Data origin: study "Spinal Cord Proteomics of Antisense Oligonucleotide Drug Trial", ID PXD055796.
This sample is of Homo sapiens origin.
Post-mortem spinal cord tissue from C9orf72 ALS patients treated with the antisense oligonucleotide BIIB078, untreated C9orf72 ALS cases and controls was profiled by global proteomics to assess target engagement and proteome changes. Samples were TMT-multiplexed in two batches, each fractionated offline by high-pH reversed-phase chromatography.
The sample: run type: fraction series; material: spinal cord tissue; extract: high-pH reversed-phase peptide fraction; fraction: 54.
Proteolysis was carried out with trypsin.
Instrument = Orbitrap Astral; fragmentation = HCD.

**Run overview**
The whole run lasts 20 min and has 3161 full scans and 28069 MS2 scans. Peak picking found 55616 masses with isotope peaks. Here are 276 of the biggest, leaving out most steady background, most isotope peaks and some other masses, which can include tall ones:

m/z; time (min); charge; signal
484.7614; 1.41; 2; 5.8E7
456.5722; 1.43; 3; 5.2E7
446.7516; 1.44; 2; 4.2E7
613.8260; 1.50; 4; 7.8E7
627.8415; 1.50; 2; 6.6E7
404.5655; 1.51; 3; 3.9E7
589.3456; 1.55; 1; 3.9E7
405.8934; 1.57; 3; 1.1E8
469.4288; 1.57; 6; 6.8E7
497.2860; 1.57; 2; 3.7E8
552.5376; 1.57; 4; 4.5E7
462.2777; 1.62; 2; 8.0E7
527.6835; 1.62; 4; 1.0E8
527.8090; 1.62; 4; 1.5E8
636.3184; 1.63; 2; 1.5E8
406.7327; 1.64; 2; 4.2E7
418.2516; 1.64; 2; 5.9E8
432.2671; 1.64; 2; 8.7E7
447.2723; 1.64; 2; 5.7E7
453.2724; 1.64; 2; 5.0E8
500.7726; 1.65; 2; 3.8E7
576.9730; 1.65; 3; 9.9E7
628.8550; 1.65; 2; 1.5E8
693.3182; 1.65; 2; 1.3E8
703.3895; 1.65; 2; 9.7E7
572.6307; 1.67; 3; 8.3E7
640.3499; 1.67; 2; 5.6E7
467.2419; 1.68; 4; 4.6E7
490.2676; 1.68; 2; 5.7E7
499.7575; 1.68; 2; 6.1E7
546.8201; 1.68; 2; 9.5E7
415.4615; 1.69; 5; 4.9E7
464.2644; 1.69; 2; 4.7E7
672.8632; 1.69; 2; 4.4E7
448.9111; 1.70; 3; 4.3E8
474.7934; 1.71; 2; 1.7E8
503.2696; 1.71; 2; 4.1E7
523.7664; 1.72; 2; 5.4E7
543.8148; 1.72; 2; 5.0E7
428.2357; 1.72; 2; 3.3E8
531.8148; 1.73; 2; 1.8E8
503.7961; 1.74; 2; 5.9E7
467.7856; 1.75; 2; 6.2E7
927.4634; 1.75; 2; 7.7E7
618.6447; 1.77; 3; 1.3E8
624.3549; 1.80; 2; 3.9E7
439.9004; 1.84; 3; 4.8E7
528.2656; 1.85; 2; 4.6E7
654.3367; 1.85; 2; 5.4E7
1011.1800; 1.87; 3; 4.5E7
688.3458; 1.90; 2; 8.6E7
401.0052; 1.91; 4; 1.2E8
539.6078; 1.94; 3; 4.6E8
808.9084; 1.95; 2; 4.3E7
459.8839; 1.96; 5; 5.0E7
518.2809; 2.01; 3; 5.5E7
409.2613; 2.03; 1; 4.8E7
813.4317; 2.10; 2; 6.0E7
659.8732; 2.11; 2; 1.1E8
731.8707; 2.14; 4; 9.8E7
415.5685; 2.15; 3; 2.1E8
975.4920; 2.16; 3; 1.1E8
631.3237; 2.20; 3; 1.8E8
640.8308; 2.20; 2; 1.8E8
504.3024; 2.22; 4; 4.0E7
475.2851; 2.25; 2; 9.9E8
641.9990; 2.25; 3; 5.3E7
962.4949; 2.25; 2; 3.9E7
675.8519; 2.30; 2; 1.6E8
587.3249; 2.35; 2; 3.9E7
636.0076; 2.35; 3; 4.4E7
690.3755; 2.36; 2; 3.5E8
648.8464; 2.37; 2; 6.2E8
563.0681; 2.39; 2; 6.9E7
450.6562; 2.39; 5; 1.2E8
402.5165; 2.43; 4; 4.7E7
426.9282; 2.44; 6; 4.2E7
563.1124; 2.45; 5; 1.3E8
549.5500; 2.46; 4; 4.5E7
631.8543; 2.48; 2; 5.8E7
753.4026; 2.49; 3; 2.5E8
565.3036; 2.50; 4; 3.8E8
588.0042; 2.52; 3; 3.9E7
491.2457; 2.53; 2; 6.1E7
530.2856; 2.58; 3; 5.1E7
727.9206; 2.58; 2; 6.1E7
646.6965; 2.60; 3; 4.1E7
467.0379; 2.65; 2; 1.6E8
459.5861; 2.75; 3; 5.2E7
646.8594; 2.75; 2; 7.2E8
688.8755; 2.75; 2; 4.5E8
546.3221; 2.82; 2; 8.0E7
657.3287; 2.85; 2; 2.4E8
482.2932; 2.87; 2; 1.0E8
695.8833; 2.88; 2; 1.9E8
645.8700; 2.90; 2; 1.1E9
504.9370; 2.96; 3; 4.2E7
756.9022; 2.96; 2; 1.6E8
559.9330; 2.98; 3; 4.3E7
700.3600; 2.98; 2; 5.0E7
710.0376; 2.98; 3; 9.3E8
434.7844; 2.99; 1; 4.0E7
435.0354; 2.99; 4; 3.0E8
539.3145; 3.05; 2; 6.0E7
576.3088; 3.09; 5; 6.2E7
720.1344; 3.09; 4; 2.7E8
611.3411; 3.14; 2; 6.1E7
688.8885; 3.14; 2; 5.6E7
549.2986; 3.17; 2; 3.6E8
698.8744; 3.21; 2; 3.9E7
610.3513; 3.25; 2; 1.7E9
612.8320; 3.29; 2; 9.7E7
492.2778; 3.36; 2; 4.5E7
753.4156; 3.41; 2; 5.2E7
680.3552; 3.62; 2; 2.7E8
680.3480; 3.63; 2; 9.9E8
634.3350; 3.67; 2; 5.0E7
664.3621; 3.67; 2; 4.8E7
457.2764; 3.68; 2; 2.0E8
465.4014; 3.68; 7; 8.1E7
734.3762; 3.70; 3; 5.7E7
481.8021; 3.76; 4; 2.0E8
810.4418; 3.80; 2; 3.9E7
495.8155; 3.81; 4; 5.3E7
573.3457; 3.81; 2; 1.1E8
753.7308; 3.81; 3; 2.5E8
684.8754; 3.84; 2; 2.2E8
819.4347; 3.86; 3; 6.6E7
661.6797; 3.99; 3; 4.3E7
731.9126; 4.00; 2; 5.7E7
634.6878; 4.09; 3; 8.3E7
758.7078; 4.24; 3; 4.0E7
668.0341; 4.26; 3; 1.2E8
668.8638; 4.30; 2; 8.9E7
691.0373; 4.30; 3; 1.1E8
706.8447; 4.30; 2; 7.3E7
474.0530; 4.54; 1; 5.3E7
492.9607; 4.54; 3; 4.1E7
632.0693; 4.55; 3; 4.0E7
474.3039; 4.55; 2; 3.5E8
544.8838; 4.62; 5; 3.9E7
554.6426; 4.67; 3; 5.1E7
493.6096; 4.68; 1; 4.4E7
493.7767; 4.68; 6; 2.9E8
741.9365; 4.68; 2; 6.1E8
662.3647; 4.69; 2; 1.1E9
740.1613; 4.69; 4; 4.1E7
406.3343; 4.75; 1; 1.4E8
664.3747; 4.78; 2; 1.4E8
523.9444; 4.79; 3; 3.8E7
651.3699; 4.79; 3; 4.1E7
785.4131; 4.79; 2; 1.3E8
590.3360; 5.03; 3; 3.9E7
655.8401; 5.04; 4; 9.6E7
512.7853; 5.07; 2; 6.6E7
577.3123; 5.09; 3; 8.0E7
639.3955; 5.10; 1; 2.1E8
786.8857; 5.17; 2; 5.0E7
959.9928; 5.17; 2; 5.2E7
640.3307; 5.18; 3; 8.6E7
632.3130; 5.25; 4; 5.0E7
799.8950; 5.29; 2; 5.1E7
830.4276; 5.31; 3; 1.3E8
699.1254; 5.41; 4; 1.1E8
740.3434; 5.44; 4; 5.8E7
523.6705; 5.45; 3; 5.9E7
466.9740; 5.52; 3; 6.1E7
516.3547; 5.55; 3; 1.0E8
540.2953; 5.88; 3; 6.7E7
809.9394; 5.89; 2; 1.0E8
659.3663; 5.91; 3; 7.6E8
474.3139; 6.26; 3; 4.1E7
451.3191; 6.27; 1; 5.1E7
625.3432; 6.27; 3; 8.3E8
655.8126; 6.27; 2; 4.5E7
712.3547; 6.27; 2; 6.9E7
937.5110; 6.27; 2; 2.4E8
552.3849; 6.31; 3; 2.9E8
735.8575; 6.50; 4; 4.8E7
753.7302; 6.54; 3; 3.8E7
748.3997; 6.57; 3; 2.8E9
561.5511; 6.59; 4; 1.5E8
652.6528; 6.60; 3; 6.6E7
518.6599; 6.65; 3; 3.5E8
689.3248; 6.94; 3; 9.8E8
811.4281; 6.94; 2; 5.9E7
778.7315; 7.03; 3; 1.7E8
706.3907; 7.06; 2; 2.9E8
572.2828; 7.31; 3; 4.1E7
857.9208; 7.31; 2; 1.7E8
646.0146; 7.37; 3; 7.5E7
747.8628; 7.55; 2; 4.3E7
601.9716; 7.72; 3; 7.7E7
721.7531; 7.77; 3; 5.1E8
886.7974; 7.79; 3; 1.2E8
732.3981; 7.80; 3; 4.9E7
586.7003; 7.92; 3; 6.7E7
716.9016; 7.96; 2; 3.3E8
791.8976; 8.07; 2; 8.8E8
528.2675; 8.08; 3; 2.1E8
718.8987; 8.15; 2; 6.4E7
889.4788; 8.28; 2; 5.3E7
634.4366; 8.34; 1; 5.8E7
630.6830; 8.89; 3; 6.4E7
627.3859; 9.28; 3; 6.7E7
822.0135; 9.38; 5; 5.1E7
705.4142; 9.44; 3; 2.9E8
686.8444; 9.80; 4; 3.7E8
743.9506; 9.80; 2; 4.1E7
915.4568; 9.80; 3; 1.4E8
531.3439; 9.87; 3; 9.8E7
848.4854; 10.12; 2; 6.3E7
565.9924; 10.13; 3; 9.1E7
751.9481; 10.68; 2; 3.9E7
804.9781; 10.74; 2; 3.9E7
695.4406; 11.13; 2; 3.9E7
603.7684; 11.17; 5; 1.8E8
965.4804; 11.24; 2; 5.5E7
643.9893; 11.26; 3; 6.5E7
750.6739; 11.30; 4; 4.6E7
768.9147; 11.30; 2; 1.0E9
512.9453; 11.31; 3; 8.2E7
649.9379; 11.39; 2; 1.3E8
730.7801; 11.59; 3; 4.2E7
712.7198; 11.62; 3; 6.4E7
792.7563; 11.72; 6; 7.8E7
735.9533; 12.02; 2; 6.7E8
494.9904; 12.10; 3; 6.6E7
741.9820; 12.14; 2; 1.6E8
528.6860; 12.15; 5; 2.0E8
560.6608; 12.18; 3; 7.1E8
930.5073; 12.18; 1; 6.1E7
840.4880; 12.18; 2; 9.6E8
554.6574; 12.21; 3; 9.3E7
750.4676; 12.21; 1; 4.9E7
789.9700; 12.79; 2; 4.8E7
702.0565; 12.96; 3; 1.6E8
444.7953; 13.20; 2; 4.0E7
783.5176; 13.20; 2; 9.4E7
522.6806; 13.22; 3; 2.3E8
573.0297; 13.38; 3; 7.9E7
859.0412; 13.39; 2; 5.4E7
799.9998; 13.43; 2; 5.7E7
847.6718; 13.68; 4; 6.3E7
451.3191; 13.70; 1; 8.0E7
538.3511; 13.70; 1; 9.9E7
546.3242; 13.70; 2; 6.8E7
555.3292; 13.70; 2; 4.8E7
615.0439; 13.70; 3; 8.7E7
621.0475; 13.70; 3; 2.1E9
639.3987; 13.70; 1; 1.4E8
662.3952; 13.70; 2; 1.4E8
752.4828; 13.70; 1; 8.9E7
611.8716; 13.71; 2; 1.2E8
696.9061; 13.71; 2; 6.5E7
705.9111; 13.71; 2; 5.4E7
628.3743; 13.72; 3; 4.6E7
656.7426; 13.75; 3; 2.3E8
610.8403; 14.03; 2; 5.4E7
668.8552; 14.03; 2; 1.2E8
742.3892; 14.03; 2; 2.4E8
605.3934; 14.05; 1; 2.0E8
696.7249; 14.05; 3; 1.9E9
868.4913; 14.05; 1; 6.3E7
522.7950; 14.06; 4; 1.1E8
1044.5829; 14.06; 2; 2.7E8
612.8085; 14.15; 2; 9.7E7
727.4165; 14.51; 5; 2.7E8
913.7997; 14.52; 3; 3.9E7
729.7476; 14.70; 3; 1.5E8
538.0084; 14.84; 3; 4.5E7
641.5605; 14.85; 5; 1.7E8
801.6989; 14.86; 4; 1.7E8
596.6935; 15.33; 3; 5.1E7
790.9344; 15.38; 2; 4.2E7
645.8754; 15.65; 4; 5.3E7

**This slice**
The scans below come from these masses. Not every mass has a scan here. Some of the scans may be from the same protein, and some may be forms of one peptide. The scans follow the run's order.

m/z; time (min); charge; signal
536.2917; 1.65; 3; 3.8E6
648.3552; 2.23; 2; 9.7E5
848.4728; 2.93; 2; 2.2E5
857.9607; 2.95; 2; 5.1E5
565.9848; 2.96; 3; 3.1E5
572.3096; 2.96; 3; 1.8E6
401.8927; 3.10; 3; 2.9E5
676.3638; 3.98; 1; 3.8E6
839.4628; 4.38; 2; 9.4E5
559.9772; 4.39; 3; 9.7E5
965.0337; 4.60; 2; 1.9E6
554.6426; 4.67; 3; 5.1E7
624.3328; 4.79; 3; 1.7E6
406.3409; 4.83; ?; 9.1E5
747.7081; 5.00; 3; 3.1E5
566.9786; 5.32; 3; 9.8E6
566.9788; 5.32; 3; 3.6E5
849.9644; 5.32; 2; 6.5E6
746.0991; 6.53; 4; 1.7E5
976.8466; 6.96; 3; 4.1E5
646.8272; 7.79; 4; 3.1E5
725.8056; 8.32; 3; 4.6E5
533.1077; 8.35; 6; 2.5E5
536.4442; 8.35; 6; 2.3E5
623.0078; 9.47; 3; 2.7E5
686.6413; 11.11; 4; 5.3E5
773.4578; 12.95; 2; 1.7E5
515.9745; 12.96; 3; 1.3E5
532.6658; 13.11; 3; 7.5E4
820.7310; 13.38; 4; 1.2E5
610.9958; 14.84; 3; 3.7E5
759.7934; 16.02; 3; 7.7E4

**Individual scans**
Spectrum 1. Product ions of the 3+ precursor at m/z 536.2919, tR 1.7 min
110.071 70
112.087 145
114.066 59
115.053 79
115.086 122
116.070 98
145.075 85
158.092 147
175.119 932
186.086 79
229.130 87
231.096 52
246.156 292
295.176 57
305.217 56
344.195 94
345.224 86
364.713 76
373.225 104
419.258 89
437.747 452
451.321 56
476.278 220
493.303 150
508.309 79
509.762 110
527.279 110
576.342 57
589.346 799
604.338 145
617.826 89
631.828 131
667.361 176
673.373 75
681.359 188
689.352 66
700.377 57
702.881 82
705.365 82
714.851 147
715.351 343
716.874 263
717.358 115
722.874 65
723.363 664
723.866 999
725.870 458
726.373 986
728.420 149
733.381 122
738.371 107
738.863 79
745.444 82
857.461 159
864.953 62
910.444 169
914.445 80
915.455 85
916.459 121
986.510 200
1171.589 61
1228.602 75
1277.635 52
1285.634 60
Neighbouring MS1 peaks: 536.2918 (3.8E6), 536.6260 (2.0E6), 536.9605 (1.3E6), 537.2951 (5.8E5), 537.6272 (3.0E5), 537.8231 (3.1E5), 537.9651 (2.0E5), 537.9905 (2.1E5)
Interpreted peaks: y1 175.119 | y2 246.156 | y3 345.224 | y5 589.346 | y5^2 295.176 | y6 745.444 | y6^2 373.225 | y7^2 437.747 | b2 419.258 | b3 476.278 | b4 604.338 | b5 733.381 | b7^2 509.762 | b9^2 631.828 | b10^2 681.359 | b11^2 716.874 | y1-NH3 158.092 | y2-NH3 229.130 | y6-NH3 728.420 | y6-NH3^2 364.713 | y7-NH3 857.461 | y8-NH3 986.510 | y10-NH3 1171.589 | y11-NH3 1228.602 | a4 576.342 | GQ internal 186.086 | PFV internal 344.195 | R-NH3 immonium 112.087
First choice: [TMTpro]-GGGQEERPFVAR
Estimated probability: 99%

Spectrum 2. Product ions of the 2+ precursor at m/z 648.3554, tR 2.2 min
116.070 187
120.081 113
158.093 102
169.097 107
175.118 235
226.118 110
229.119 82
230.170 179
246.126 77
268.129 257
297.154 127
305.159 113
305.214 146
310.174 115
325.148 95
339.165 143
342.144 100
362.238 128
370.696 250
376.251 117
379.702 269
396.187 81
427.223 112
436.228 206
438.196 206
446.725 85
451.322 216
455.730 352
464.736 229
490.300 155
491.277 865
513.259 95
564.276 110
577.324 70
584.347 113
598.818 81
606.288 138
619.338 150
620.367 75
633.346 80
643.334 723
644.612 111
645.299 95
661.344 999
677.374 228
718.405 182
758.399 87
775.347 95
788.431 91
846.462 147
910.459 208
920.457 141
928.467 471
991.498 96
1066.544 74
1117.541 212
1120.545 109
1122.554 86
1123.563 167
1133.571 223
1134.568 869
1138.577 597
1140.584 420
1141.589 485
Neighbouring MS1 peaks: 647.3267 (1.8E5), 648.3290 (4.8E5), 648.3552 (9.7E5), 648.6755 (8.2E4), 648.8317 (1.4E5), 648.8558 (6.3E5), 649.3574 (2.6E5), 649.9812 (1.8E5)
Interpreted peaks: y1 175.118 | y5 677.374 | y7 920.457 | b1 376.251 | b2 490.300 | b3 619.338 | b4 718.405 | b5 846.462 | y1-NH3 158.093 | y2-NH3 305.159 | F immonium 120.081 | intact tag 305.214
First choice: [TMTpro]-ANEVQQFR
Estimated probability: 90%

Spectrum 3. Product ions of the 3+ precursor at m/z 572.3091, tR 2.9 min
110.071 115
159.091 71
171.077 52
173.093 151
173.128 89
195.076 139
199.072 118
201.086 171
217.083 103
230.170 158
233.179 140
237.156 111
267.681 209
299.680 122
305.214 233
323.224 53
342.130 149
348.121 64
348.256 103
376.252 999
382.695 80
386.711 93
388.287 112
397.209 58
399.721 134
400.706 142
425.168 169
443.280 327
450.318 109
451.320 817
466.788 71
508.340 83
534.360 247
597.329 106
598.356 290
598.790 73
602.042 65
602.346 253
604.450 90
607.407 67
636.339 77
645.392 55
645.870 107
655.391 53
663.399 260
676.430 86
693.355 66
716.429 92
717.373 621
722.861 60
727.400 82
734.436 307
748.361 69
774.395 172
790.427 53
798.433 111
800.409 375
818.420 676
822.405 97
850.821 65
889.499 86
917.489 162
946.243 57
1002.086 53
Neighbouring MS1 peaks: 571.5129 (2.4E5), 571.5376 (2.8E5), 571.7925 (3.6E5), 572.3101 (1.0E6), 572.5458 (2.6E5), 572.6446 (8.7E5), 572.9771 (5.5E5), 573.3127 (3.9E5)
Interpreted peaks: y1 451.320 | y2 598.356 | y2^2 299.680 | y3 727.400 | y4 798.433 | y4^2 399.721 | b1 376.252 | b3 602.346 | b4 717.373 | b5 818.420 | b6 917.489 | y2-CH4SO 534.360 | y2-CH4SO^2 267.681 | y3-CH4SO 663.399 | y4-CH4SO 734.436 | b5-H2O 800.409 | a1 348.256 | a5 790.427 | a6 889.499 | AE-CO internal 173.093 | DT-H2O internal 199.072 | AE internal 201.086 | DT internal 217.083 | PED internal 342.130 | AEM[Oxidation] internal 348.121 | intact tag 305.214
First choice: [TMTpro]-APEDTVAEM[Oxidation]K[TMTpro]
Estimated probability: 99%

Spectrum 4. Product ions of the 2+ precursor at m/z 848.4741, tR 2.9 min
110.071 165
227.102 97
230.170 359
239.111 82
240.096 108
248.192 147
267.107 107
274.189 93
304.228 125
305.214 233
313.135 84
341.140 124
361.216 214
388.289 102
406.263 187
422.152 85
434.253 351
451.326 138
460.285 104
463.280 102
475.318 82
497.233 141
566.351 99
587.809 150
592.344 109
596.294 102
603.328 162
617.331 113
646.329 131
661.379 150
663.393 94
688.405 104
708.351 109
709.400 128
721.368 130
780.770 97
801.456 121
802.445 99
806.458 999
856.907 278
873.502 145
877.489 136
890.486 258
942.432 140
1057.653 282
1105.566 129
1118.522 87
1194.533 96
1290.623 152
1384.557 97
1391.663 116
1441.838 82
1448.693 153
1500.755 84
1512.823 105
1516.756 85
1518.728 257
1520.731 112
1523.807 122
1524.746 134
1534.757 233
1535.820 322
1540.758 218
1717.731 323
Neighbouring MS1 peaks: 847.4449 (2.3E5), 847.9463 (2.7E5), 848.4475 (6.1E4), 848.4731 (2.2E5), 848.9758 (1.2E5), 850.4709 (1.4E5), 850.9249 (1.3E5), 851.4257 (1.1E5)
Interpreted peaks: y3 709.400 | y4 806.458 | y5 877.489 | b1 434.253 | b3 661.379 | b6 890.486 | a1 406.263 | intact tag 305.214
First choice: [TMTpro]-ELNGTAPEEK[TMTpro]
Estimated probability: 99%

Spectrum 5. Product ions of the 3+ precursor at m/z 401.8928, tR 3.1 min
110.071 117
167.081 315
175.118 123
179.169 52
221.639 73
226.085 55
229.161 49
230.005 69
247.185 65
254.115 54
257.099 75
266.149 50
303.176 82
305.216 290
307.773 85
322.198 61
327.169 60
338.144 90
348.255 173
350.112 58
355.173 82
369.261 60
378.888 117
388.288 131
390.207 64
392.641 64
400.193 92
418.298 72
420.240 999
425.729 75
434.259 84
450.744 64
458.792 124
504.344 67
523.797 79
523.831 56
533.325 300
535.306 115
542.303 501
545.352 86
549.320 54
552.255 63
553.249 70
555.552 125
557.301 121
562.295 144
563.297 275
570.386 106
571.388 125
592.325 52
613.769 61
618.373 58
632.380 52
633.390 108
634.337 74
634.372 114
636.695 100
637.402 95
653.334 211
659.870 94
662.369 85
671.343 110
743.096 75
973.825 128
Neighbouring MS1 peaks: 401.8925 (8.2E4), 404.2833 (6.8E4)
Interpreted peaks: y1 175.118 | y2 303.176 | y5 542.303 | y6 671.343 | b1 420.240 | b2 533.325 | b3 662.369 | y3-NH3 355.173 | y6-H2O 653.334 | y6-H2O^2 327.169 | a3 634.372 | intact tag 305.216
First choice: [TMTpro]-DLEGLS[Dehydrated]QR
Estimated probability: 85%

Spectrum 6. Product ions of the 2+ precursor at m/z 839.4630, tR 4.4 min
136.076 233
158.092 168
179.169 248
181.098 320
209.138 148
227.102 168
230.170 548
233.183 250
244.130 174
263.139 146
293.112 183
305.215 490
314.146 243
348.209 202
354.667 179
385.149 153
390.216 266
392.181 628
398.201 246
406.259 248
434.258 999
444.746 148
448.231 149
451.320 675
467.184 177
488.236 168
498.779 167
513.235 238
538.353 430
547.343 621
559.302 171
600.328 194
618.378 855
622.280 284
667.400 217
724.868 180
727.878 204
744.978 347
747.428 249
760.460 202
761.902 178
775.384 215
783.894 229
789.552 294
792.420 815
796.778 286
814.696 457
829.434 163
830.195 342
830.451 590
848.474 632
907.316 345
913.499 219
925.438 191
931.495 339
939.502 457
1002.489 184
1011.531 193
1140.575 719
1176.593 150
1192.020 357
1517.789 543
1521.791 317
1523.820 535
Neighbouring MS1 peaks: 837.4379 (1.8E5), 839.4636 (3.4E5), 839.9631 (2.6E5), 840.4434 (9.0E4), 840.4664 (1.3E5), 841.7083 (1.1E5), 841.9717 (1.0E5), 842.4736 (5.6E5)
Interpreted peaks: y1 451.320 | y2 538.353 | y3 667.400 | y4 830.451 | y5 931.495 | b1 434.258 | b2 547.343 | b3 618.378 | b4 747.428 | b5 848.474 | b6 1011.531 | b7 1140.575 | y5-H2O 913.499 | a1 406.259 | Y immonium 136.076 | intact tag 305.215
First choice: [TMTpro]-ELAETYESK[TMTpro]
Estimated probability: 99%

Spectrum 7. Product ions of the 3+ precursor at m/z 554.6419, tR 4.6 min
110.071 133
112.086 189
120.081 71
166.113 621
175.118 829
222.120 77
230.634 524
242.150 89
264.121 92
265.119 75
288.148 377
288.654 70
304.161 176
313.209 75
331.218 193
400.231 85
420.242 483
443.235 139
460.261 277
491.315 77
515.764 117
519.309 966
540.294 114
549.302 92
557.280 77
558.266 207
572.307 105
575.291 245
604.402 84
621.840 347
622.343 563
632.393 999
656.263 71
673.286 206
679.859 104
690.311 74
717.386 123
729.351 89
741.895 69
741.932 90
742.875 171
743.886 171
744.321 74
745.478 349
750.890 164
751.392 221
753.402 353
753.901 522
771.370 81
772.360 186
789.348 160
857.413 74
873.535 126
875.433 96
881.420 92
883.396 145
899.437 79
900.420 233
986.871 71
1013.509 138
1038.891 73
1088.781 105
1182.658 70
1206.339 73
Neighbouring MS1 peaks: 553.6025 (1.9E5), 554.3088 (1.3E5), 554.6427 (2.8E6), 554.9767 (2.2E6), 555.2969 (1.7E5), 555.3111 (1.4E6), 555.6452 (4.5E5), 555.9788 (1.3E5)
Interpreted peaks: y1 175.118 | y2 331.218 | y2^2 166.113 | y3 460.261 | y3^2 230.634 | y4 575.291 | y4^2 288.148 | y5 690.311 | y8^2 515.764 | y9^2 572.307 | y10^2 621.840 | b1 420.242 | b2 519.309 | b3 632.393 | b4 745.478 | b5 873.535 | y2-H2O 313.209 | y3-NH3 443.235 | y3-NH3^2 222.120 | y4-H2O 557.280 | y4-NH3 558.266 | y5-NH3 673.286 | y6-H2O 771.370 | y6-NH3 772.360 | y7-H2O 899.437 | y7-NH3 900.420 | y8-NH3 1013.509 | a2 491.315 | a3 604.402 | LQ internal 242.150 | R-NH3 immonium 112.086
First choice: [TMTpro]-DVLLQVDDERR
Estimated probability: 99%

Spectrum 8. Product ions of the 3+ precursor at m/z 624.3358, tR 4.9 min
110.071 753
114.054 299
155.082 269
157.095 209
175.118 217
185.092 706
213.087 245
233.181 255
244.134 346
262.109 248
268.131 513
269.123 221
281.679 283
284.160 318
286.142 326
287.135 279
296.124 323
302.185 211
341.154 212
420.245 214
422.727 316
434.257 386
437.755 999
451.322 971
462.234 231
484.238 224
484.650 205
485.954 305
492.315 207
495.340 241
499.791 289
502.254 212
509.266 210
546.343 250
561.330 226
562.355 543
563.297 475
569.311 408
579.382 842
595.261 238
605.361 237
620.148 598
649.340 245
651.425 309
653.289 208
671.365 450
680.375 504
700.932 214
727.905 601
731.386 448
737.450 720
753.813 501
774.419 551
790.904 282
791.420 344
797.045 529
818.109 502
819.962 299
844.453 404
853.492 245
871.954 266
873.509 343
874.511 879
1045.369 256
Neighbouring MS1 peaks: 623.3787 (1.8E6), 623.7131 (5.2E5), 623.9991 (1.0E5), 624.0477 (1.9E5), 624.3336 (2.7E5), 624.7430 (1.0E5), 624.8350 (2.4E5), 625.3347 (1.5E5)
Interpreted peaks: y1 451.322 | y2 579.382 | y4 737.450 | y5 874.511 | y5^2 437.755 | b1 114.054 | b2 185.092 | b3 286.142 | y2-NH3 562.355 | y2-NH3^2 281.679 | y9-NH3^2 671.365 | y10-NH3^2 727.905 | b3-H2O 268.131 | a2 157.095 | ATN-H2O internal 269.123 | ATN internal 287.135 | H immonium 110.071
First choice: [Acetyl]-AATNLENQLHSAQK[TMTpro]
Estimated probability: 99%

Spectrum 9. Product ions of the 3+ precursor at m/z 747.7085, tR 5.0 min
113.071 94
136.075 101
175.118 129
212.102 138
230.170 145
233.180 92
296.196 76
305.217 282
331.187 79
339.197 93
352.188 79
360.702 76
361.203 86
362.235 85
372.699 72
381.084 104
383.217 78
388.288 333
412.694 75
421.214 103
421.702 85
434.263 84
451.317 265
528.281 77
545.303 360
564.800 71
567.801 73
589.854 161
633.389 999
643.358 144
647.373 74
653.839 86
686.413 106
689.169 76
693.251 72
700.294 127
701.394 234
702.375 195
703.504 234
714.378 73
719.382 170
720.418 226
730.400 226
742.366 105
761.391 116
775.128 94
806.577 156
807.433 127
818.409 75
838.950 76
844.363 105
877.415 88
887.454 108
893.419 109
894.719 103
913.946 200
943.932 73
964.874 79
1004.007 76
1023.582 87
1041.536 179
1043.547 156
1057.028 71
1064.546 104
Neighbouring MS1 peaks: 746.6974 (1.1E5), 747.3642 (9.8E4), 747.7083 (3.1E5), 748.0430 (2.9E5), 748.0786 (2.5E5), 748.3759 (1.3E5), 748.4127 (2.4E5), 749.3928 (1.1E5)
Interpreted peaks: y1 175.118 | y5 545.303 | y7 701.394 | y9 887.454 | b1 362.235 | b4^2 360.702 | b5 807.433 | y5-NH3 528.281 | b4-H2O 702.375 | b4-NH3^2 352.188
First choice: [TMTpro]-GSNR[Deamidated]SSLMDTADGVPVSSR
Estimated probability: 20%
Not ruled out: [TMTpro]-GSN[Deamidated]RSSLMDTADGVPVSSR (confidence 15%)
The fragments leave the site open.

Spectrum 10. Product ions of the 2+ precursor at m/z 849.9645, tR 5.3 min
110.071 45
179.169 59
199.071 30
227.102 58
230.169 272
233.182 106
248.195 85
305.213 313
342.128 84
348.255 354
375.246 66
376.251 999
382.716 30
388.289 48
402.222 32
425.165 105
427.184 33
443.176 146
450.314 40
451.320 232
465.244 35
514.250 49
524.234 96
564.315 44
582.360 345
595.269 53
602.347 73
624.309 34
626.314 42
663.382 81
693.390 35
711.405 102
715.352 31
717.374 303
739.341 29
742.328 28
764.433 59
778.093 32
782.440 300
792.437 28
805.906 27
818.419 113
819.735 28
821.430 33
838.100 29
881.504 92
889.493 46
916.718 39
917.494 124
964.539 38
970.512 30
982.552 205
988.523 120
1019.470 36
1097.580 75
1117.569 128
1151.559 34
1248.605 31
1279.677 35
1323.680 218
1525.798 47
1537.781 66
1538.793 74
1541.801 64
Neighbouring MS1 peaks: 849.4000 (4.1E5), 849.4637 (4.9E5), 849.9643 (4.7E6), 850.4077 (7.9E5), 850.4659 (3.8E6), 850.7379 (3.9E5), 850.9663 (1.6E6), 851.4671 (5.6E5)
Against scan 3, this peptide measures about 15.99 Da lighter. Shared peaks include that scan's b1, b3, b4, b5, b6 and y1. Moved by the same mass: scan 3's y2 to 582.360, y3 to 711.405, y4 to 782.440.
Interpreted peaks: y1 451.320 | y2 582.360 | y3 711.405 | y4 782.440 | y5 881.504 | y6 982.552 | y7 1097.580 | y9 1323.680 | b1 376.251 | b3 602.347 | b4 717.374 | b5 818.419 | b6 917.494 | b7 988.523 | b8 1117.569 | b9 1248.605 | y3-H2O 693.390 | y4-H2O 764.433 | y6-H2O 964.539 | b7-H2O 970.512 | a1 348.255 | a6 889.493 | PE internal 227.102 | PED internal 342.128 | PEDT internal 443.176 | intact tag 305.213
First choice: [TMTpro]-APEDTVAEMK[TMTpro]
Estimated probability: 99%

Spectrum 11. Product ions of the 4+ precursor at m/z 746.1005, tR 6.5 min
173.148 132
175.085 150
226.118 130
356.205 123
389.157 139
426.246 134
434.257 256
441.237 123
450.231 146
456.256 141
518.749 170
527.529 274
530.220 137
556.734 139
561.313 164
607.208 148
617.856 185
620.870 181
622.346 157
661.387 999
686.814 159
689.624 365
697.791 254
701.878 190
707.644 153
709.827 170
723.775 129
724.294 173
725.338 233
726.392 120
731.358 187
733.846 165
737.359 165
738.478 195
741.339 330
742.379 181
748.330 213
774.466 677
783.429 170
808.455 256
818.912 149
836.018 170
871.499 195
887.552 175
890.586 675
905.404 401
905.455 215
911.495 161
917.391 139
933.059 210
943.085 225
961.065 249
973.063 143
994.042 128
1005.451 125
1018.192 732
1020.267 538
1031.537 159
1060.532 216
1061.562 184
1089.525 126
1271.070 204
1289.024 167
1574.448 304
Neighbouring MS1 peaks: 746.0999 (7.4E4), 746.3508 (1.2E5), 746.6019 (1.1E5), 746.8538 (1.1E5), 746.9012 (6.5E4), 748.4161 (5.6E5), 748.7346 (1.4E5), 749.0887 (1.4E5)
Interpreted peaks: y10 1005.451 | b1 434.257 | b3 661.387 | b4 774.466 | y3-NH3 389.157 | y9-NH3 917.391
First choice: [TMTpro]-EQVLPAGQIVN[Deamidated]C[Carbamidomethyl]DC[Carbamidomethyl]SAAGTQGNAC[Carbamidomethyl]R
Estimated probability: 35%

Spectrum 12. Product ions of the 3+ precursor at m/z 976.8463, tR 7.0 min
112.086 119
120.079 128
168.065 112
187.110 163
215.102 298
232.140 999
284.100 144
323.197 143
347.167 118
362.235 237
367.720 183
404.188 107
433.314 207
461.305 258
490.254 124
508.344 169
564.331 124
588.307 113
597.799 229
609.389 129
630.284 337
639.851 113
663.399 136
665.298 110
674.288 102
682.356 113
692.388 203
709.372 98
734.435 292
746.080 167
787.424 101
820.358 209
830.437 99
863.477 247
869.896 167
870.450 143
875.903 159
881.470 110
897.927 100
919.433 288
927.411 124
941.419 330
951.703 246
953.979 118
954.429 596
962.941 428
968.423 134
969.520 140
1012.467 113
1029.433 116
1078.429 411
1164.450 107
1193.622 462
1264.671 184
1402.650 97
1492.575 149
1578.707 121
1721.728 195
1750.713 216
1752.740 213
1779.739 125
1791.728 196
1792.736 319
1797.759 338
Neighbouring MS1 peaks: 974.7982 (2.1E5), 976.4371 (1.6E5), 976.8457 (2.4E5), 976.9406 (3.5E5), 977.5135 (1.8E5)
Interpreted peaks: y2 508.344 | y3 609.389 | y8 1193.622 | y9 1264.671 | b3 564.331 | b4 663.399 | b5 734.435 | b6 863.477
First choice: [TMTpro]-ATSVAEDQSVASLTAPQTEETGK[TMTpro]
Estimated probability: 90%

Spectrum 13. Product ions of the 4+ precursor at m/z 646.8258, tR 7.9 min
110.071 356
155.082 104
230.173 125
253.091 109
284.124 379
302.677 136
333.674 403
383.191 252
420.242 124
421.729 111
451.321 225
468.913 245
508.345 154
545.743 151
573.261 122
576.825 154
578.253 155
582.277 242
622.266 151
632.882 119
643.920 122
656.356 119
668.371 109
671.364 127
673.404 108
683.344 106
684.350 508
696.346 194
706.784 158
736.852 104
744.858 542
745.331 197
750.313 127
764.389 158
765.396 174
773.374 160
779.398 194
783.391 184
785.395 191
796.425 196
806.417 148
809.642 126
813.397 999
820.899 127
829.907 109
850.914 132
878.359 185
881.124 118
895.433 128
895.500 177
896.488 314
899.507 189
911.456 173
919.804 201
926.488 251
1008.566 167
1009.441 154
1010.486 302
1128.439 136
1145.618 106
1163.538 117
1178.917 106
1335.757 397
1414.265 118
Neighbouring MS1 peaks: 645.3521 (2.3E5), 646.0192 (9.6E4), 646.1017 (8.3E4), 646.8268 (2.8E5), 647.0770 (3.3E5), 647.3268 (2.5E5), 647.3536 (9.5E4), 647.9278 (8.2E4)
Interpreted peaks: y1 451.321 | y2 508.345 | y3 668.371 | y4 796.425 | y5 911.456 | y7 1163.538 | y7^2 582.277 | y10^2 744.858 | y11^2 773.374 | y12^2 829.907 | b3 684.350 | b4 813.397 | b5 926.488 | y4-NH3 779.398 | y6-NH3 1009.441 | y7-H2O^2 573.261 | y12-H2O^2 820.899 | a3 656.356 | GPLD internal 383.191 | H immonium 110.071
First choice: [TMTpro]-YSEEILGPLDHDDQC[Carbamidomethyl]GK[TMTpro]
Estimated probability: 99%

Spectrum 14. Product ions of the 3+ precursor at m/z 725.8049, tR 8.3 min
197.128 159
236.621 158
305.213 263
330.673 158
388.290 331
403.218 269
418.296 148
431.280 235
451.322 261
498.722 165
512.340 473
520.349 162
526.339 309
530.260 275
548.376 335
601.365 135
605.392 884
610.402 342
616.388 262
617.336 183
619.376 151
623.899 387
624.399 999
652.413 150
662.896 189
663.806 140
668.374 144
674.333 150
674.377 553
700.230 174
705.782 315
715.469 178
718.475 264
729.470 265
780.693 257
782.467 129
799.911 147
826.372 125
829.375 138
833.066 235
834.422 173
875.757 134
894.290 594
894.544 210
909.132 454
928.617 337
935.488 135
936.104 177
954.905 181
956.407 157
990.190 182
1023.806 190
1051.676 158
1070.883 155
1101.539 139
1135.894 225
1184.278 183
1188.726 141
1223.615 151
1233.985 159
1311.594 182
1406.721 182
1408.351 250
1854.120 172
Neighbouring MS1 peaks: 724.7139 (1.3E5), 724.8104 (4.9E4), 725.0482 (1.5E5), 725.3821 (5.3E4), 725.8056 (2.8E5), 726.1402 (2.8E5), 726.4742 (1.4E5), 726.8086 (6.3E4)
Interpreted peaks: y1 451.322 | y2 548.376 | y3 605.392 | y4 718.475 | y6 928.617 | b3 619.376 | b4 1051.676 | b4^2 526.339 | b6^2 624.399 | b8^2 729.470 | b3-H2O 601.365 | PVPLI internal 520.349 | intact tag 305.213
First choice: [TMTpro]-SNLK[TMTpro]PVPLIGPK[TMTpro]
Estimated probability: 99%

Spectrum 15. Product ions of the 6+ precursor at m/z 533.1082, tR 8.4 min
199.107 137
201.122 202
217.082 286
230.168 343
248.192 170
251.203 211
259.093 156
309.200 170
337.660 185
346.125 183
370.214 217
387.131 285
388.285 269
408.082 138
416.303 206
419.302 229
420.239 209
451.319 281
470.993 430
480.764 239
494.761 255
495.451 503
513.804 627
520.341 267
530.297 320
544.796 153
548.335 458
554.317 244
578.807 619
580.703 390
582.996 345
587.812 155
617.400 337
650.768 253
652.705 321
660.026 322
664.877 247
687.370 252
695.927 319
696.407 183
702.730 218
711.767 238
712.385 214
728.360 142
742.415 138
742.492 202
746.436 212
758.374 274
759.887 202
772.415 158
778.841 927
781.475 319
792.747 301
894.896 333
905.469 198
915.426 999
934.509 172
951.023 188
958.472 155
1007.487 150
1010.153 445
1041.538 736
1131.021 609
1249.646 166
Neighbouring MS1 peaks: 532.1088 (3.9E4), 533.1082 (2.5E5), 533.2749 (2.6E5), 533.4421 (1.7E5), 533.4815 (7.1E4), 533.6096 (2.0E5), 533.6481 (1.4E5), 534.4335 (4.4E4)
Interpreted peaks: y1 451.319 | y2 520.341 | y3 617.400 | y3^2 309.200 | y9 1249.646 | b1 420.239 | b5^2 494.761 | b7^2 587.812 | b10^2 758.374 | b7-H2O^2 578.807 | b15-H2O^2 1007.487
First choice: [TMTpro]-DRWPEVSPEDTQSLSLSEESPS[Dehydrated]K[TMTpro]
Estimated probability: 40%

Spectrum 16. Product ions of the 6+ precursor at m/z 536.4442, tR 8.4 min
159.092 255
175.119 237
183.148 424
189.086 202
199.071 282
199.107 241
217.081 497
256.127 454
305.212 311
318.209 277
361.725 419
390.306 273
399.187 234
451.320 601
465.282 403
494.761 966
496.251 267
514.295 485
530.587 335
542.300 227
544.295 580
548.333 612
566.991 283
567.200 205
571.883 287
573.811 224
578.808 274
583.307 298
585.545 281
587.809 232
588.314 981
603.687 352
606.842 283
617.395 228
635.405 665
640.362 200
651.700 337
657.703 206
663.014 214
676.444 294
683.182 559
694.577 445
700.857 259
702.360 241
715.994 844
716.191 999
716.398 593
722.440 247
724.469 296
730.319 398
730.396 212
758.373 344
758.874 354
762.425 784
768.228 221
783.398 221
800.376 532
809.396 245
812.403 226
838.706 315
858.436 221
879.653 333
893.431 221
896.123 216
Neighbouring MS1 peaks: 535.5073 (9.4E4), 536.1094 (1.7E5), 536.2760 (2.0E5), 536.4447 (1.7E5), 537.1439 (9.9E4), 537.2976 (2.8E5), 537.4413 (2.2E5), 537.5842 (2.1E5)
Interpreted peaks: y1 451.320 | y3 635.405 | y3^2 318.209 | y4 722.440 | y4^2 361.725 | b3 762.425 | b5^2 494.761 | b6^2 544.295 | b7^2 587.809 | b9^2 700.857 | b10^2 758.373 | y3-H2O 617.395 | b7-H2O^2 578.808 | b11-NH3^2 800.376 | W immonium 159.092 | intact tag 305.212 | b7^2 M+1 588.314 | b10^2 M+1 758.874
First choice: [TMTpro]-DRWPEVSPEDTQSLSLSEESPSK[TMTpro] as its M+2 isotope
Estimated probability: 90%

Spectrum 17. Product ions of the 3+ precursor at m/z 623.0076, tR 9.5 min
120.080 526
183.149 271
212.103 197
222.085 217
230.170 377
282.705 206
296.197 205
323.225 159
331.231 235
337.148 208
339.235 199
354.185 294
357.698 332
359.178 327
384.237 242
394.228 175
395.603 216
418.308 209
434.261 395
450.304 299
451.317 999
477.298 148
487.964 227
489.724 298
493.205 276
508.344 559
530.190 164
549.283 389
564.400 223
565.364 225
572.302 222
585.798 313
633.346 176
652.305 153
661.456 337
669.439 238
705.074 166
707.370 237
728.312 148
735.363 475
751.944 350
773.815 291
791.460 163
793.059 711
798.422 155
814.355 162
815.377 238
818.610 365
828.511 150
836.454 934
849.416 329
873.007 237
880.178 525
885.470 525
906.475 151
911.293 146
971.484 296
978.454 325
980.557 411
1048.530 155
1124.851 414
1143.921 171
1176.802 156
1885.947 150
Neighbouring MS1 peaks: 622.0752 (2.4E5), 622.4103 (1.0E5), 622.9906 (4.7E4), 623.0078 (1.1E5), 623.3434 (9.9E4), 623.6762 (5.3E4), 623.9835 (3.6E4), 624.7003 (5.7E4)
Interpreted peaks: y1 451.317 | y2 564.400 | y2^2 282.705 | y3 661.456 | y3^2 331.231 | b1 434.261 | b2 549.283 | b3 735.363 | b4 849.416 | b5 978.454 | a3 707.370
First choice: [TMTpro]-EDWNEIDPIK[TMTpro]
Estimated probability: 99%

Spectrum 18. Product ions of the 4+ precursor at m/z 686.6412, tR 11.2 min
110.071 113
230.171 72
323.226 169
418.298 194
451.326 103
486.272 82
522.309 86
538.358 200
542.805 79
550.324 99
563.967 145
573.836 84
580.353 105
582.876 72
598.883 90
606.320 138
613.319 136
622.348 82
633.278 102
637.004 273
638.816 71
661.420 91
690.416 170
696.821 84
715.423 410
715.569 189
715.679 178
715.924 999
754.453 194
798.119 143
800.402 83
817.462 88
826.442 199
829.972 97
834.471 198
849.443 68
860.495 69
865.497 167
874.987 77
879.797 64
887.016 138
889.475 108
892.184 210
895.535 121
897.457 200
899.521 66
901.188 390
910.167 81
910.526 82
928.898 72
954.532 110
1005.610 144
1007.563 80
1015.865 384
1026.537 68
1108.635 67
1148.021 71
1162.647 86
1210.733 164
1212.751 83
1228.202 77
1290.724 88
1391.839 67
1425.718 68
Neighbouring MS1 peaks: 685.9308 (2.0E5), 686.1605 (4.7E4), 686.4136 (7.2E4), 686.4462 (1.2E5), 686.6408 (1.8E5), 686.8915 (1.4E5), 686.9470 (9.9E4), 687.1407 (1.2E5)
Interpreted peaks: -
First choice: no confident match

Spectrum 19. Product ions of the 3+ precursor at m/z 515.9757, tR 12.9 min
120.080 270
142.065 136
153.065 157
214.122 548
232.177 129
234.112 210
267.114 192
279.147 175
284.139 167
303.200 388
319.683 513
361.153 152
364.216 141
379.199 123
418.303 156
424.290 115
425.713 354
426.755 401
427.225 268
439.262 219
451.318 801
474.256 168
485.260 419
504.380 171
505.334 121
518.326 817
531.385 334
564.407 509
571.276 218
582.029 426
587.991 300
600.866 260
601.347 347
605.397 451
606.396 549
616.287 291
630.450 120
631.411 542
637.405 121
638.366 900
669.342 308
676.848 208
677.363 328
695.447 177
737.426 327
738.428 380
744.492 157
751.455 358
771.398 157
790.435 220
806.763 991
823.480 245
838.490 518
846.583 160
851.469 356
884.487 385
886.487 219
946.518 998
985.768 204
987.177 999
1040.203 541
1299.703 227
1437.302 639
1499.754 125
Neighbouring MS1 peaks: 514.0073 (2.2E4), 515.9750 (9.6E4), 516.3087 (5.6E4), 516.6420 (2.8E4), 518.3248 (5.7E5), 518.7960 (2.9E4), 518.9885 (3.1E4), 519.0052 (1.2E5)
Interpreted peaks: y1 451.318 | y2 564.407 | y3 695.447 | b2 638.366 | b3 737.426 | b4 851.469 | a1 424.290 | a4 823.480 | F immonium 120.080
First choice: [TMTpro]-FWVNMIK[TMTpro]
Estimated probability: 95%

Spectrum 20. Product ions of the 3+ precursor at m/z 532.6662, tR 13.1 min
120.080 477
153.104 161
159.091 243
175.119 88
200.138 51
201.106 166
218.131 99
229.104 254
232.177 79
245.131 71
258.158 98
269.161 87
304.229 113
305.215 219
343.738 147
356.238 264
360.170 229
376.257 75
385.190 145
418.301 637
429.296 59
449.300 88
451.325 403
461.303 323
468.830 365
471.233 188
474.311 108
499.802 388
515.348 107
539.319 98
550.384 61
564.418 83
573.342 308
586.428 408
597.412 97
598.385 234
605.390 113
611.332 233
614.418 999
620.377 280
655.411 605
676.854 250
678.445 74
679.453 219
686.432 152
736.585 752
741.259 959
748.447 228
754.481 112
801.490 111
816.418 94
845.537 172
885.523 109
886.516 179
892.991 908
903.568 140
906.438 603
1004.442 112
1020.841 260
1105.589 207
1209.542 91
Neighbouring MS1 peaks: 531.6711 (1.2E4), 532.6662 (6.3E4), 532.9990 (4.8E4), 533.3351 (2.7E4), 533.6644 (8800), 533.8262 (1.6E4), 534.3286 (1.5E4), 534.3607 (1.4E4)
Interpreted peaks: y1 451.325 | y2 598.385 | y3 655.411 | y4 754.481 | y5 885.523 | b1 418.301 | b2 515.348 | b3 614.418 | a3 586.428 | PMVG internal 385.190 | F immonium 120.080 | intact tag 305.215
First choice: [TMTpro]-IPVPMVGFK[TMTpro]
Estimated probability: 99%

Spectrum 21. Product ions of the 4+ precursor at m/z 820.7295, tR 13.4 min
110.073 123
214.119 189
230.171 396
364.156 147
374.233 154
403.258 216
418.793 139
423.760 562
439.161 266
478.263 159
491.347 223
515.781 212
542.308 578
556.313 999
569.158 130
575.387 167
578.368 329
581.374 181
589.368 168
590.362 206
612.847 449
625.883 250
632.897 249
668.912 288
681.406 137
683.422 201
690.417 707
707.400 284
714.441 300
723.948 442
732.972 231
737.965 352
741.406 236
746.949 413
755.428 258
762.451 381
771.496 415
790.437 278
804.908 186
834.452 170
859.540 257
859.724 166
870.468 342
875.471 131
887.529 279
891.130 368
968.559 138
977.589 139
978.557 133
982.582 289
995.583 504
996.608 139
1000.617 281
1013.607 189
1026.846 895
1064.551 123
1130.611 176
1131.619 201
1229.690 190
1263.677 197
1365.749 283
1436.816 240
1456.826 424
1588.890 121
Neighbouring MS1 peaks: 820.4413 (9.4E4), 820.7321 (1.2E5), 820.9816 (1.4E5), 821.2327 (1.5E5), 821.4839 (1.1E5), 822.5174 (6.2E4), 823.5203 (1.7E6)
Interpreted peaks: y6 995.583 | y7^2 714.441 | y11^2 977.589 | b2 590.362 | b5 887.529 | b7 1130.611 | b8 1229.690 | b12^2 870.468 | b14^3 762.451 | b18^2 1365.749 | y6-NH3 978.557 | H immonium 110.073 | b7 M+1 1131.619
First choice: [TMTpro]-WVPSLNEVPLHYLK[TMTpro]PNSFVK[TMTpro]
Estimated probability: 90%

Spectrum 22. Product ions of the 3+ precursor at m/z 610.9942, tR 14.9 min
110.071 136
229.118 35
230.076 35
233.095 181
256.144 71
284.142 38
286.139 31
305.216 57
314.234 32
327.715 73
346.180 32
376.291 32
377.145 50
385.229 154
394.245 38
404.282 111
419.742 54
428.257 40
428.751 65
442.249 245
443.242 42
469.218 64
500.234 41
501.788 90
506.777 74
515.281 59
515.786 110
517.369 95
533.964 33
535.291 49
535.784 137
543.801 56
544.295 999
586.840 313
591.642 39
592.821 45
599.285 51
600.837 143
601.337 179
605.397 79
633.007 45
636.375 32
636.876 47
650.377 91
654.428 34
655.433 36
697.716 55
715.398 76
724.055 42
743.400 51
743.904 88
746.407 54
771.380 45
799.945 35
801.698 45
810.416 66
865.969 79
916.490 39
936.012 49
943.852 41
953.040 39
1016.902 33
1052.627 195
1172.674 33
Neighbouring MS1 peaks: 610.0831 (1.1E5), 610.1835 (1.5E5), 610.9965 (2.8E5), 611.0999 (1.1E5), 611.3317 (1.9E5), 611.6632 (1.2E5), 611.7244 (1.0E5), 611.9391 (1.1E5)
Interpreted peaks: y3 346.180 | y4 443.242 | b1 404.282 | b2 517.369 | a1 376.291 | intact tag 305.216
First choice: [TMTpro]-VLTMSGWNPPPGNR as its M+1 isotope
Estimated probability: 30%

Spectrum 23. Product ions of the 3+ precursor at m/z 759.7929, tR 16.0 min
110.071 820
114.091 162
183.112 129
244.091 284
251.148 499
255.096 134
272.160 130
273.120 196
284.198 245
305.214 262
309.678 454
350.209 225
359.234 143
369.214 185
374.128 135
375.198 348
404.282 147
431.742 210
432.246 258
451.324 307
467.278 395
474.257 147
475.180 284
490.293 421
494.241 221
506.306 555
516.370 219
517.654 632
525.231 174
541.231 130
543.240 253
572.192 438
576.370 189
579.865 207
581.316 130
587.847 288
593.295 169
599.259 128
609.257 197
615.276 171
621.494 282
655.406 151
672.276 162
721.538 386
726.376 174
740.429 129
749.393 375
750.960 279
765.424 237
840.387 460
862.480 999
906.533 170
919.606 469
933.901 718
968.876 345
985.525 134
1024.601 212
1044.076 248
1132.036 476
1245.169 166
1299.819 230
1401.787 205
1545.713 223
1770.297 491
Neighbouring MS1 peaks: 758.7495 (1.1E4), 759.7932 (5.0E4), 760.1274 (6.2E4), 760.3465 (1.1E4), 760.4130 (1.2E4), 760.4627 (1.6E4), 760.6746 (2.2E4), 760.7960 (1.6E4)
Interpreted peaks: y1 451.324 | y5 919.606 | b2 490.293 | b4 749.393 | b5 862.480 | y7-H2O^2 576.370 | y8-NH3 1299.819 | H immonium 110.071 | intact tag 305.214
First choice: [TMTpro]-QGQMIVFHLIELLK[TMTpro]
Estimated probability: 90%

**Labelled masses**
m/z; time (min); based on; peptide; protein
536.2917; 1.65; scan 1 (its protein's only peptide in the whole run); [TMTpro]-GGGQEERPFVAR; FN3KRP (rests on one peptide)
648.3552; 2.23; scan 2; [TMTpro]-ANEVQQFR; DOCK5
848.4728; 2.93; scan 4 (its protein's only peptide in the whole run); [TMTpro]-ELNGTAPEEK[TMTpro]; PLAA (rests on one peptide)
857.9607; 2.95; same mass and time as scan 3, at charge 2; [TMTpro]-APEDTVAEM[Oxidation]K[TMTpro]; MAP1A
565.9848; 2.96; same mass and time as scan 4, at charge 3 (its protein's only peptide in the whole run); [TMTpro]-ELNGTAPEEK[TMTpro]; PLAA (rests on one peptide)
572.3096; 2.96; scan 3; [TMTpro]-APEDTVAEM[Oxidation]K[TMTpro]; MAP1A
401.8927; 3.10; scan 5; [TMTpro]-DLEGLS[Dehydrated]QR; MYH9
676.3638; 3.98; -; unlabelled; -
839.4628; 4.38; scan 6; [TMTpro]-ELAETYESK[TMTpro]; DOCK5
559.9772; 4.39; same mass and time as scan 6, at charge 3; [TMTpro]-ELAETYESK[TMTpro]; DOCK5
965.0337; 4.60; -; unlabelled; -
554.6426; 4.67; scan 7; [TMTpro]-DVLLQVDDERR; MYH9
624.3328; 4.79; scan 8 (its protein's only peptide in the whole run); [Acetyl]-AATNLENQLHSAQK[TMTpro]; CCDC92 (rests on one peptide)
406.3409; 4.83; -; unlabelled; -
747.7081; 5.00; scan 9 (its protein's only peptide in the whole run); [TMTpro]-GSNR[Deamidated]SSLMDTADGVPVSSR (only a guess); DIP2B, if the peptide is right (rests on one peptide)
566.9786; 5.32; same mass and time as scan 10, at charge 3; [TMTpro]-APEDTVAEMK[TMTpro]; MAP1A
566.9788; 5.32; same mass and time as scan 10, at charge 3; [TMTpro]-APEDTVAEMK[TMTpro]; MAP1A
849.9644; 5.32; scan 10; [TMTpro]-APEDTVAEMK[TMTpro]; MAP1A
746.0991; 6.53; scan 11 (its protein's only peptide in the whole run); [TMTpro]-EQVLPAGQIVN[Deamidated]C[Carbamidomethyl]DC[Carbamidomethyl]SAAGTQGNAC[Carbamidomethyl]R (only a guess); LAMA5, if the peptide is right (rests on one peptide)
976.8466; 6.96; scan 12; [TMTpro]-ATSVAEDQSVASLTAPQTEETGK[TMTpro]; MAP1A
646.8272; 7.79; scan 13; [TMTpro]-YSEEILGPLDHDDQC[Carbamidomethyl]GK[TMTpro]; PLXNA4
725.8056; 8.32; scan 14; [TMTpro]-SNLK[TMTpro]PVPLIGPK[TMTpro]; SCCPDH
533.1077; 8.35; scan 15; [TMTpro]-DRWPEVSPEDTQSLSLSEESPS[Dehydrated]K[TMTpro] (only a guess); MAP1A, if the peptide is right
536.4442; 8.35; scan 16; [TMTpro]-DRWPEVSPEDTQSLSLSEESPSK[TMTpro] as its M+2 isotope; MAP1A
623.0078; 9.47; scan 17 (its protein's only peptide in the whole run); [TMTpro]-EDWNEIDPIK[TMTpro]; GALNT2 (rests on one peptide)
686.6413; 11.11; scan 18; unlabelled; -
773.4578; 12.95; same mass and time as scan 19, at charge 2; [TMTpro]-FWVNMIK[TMTpro]; PLXNA4
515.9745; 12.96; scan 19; [TMTpro]-FWVNMIK[TMTpro]; PLXNA4
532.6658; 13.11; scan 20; [TMTpro]-IPVPMVGFK[TMTpro]; NUP54
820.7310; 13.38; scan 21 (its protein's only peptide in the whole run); [TMTpro]-WVPSLNEVPLHYLK[TMTpro]PNSFVK[TMTpro]; MCMBP (rests on one peptide)
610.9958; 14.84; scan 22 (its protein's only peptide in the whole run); [TMTpro]-VLTMSGWNPPPGNR as its M+1 isotope (only a guess); CLUH, if the peptide is right (rests on one peptide)
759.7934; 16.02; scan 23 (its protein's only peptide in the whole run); [TMTpro]-QGQMIVFHLIELLK[TMTpro]; JAK2 (rests on one peptide)

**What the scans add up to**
- Scans 2 and 6: 2 peptides of Dedicator of cytokinesis protein 5 (DOCK5, Q9H7D0). These scans cover residues 1323-1331 and 1456-1463 of its 1870 residues.
- Scans 3, 10, 12 and 16: 3 peptides of Microtubule-associated protein 1A (MAP1A, P78559). These scans cover residues 842-864, 1184-1206 and 1510-1519 of its 2803 residues. Scan 15 may belong here too.
- Scans 5 and 7: 2 peptides of Myosin-9 (MYH9, P35579). These scans cover residues 1393-1400 and 1846-1856 of its 1960 residues.
- Scans 13 and 19: 2 peptides of Plexin-A4 (PLXNA4, Q9HCM2). These scans cover residues 1747-1753 and 1860-1876 of its 1894 residues.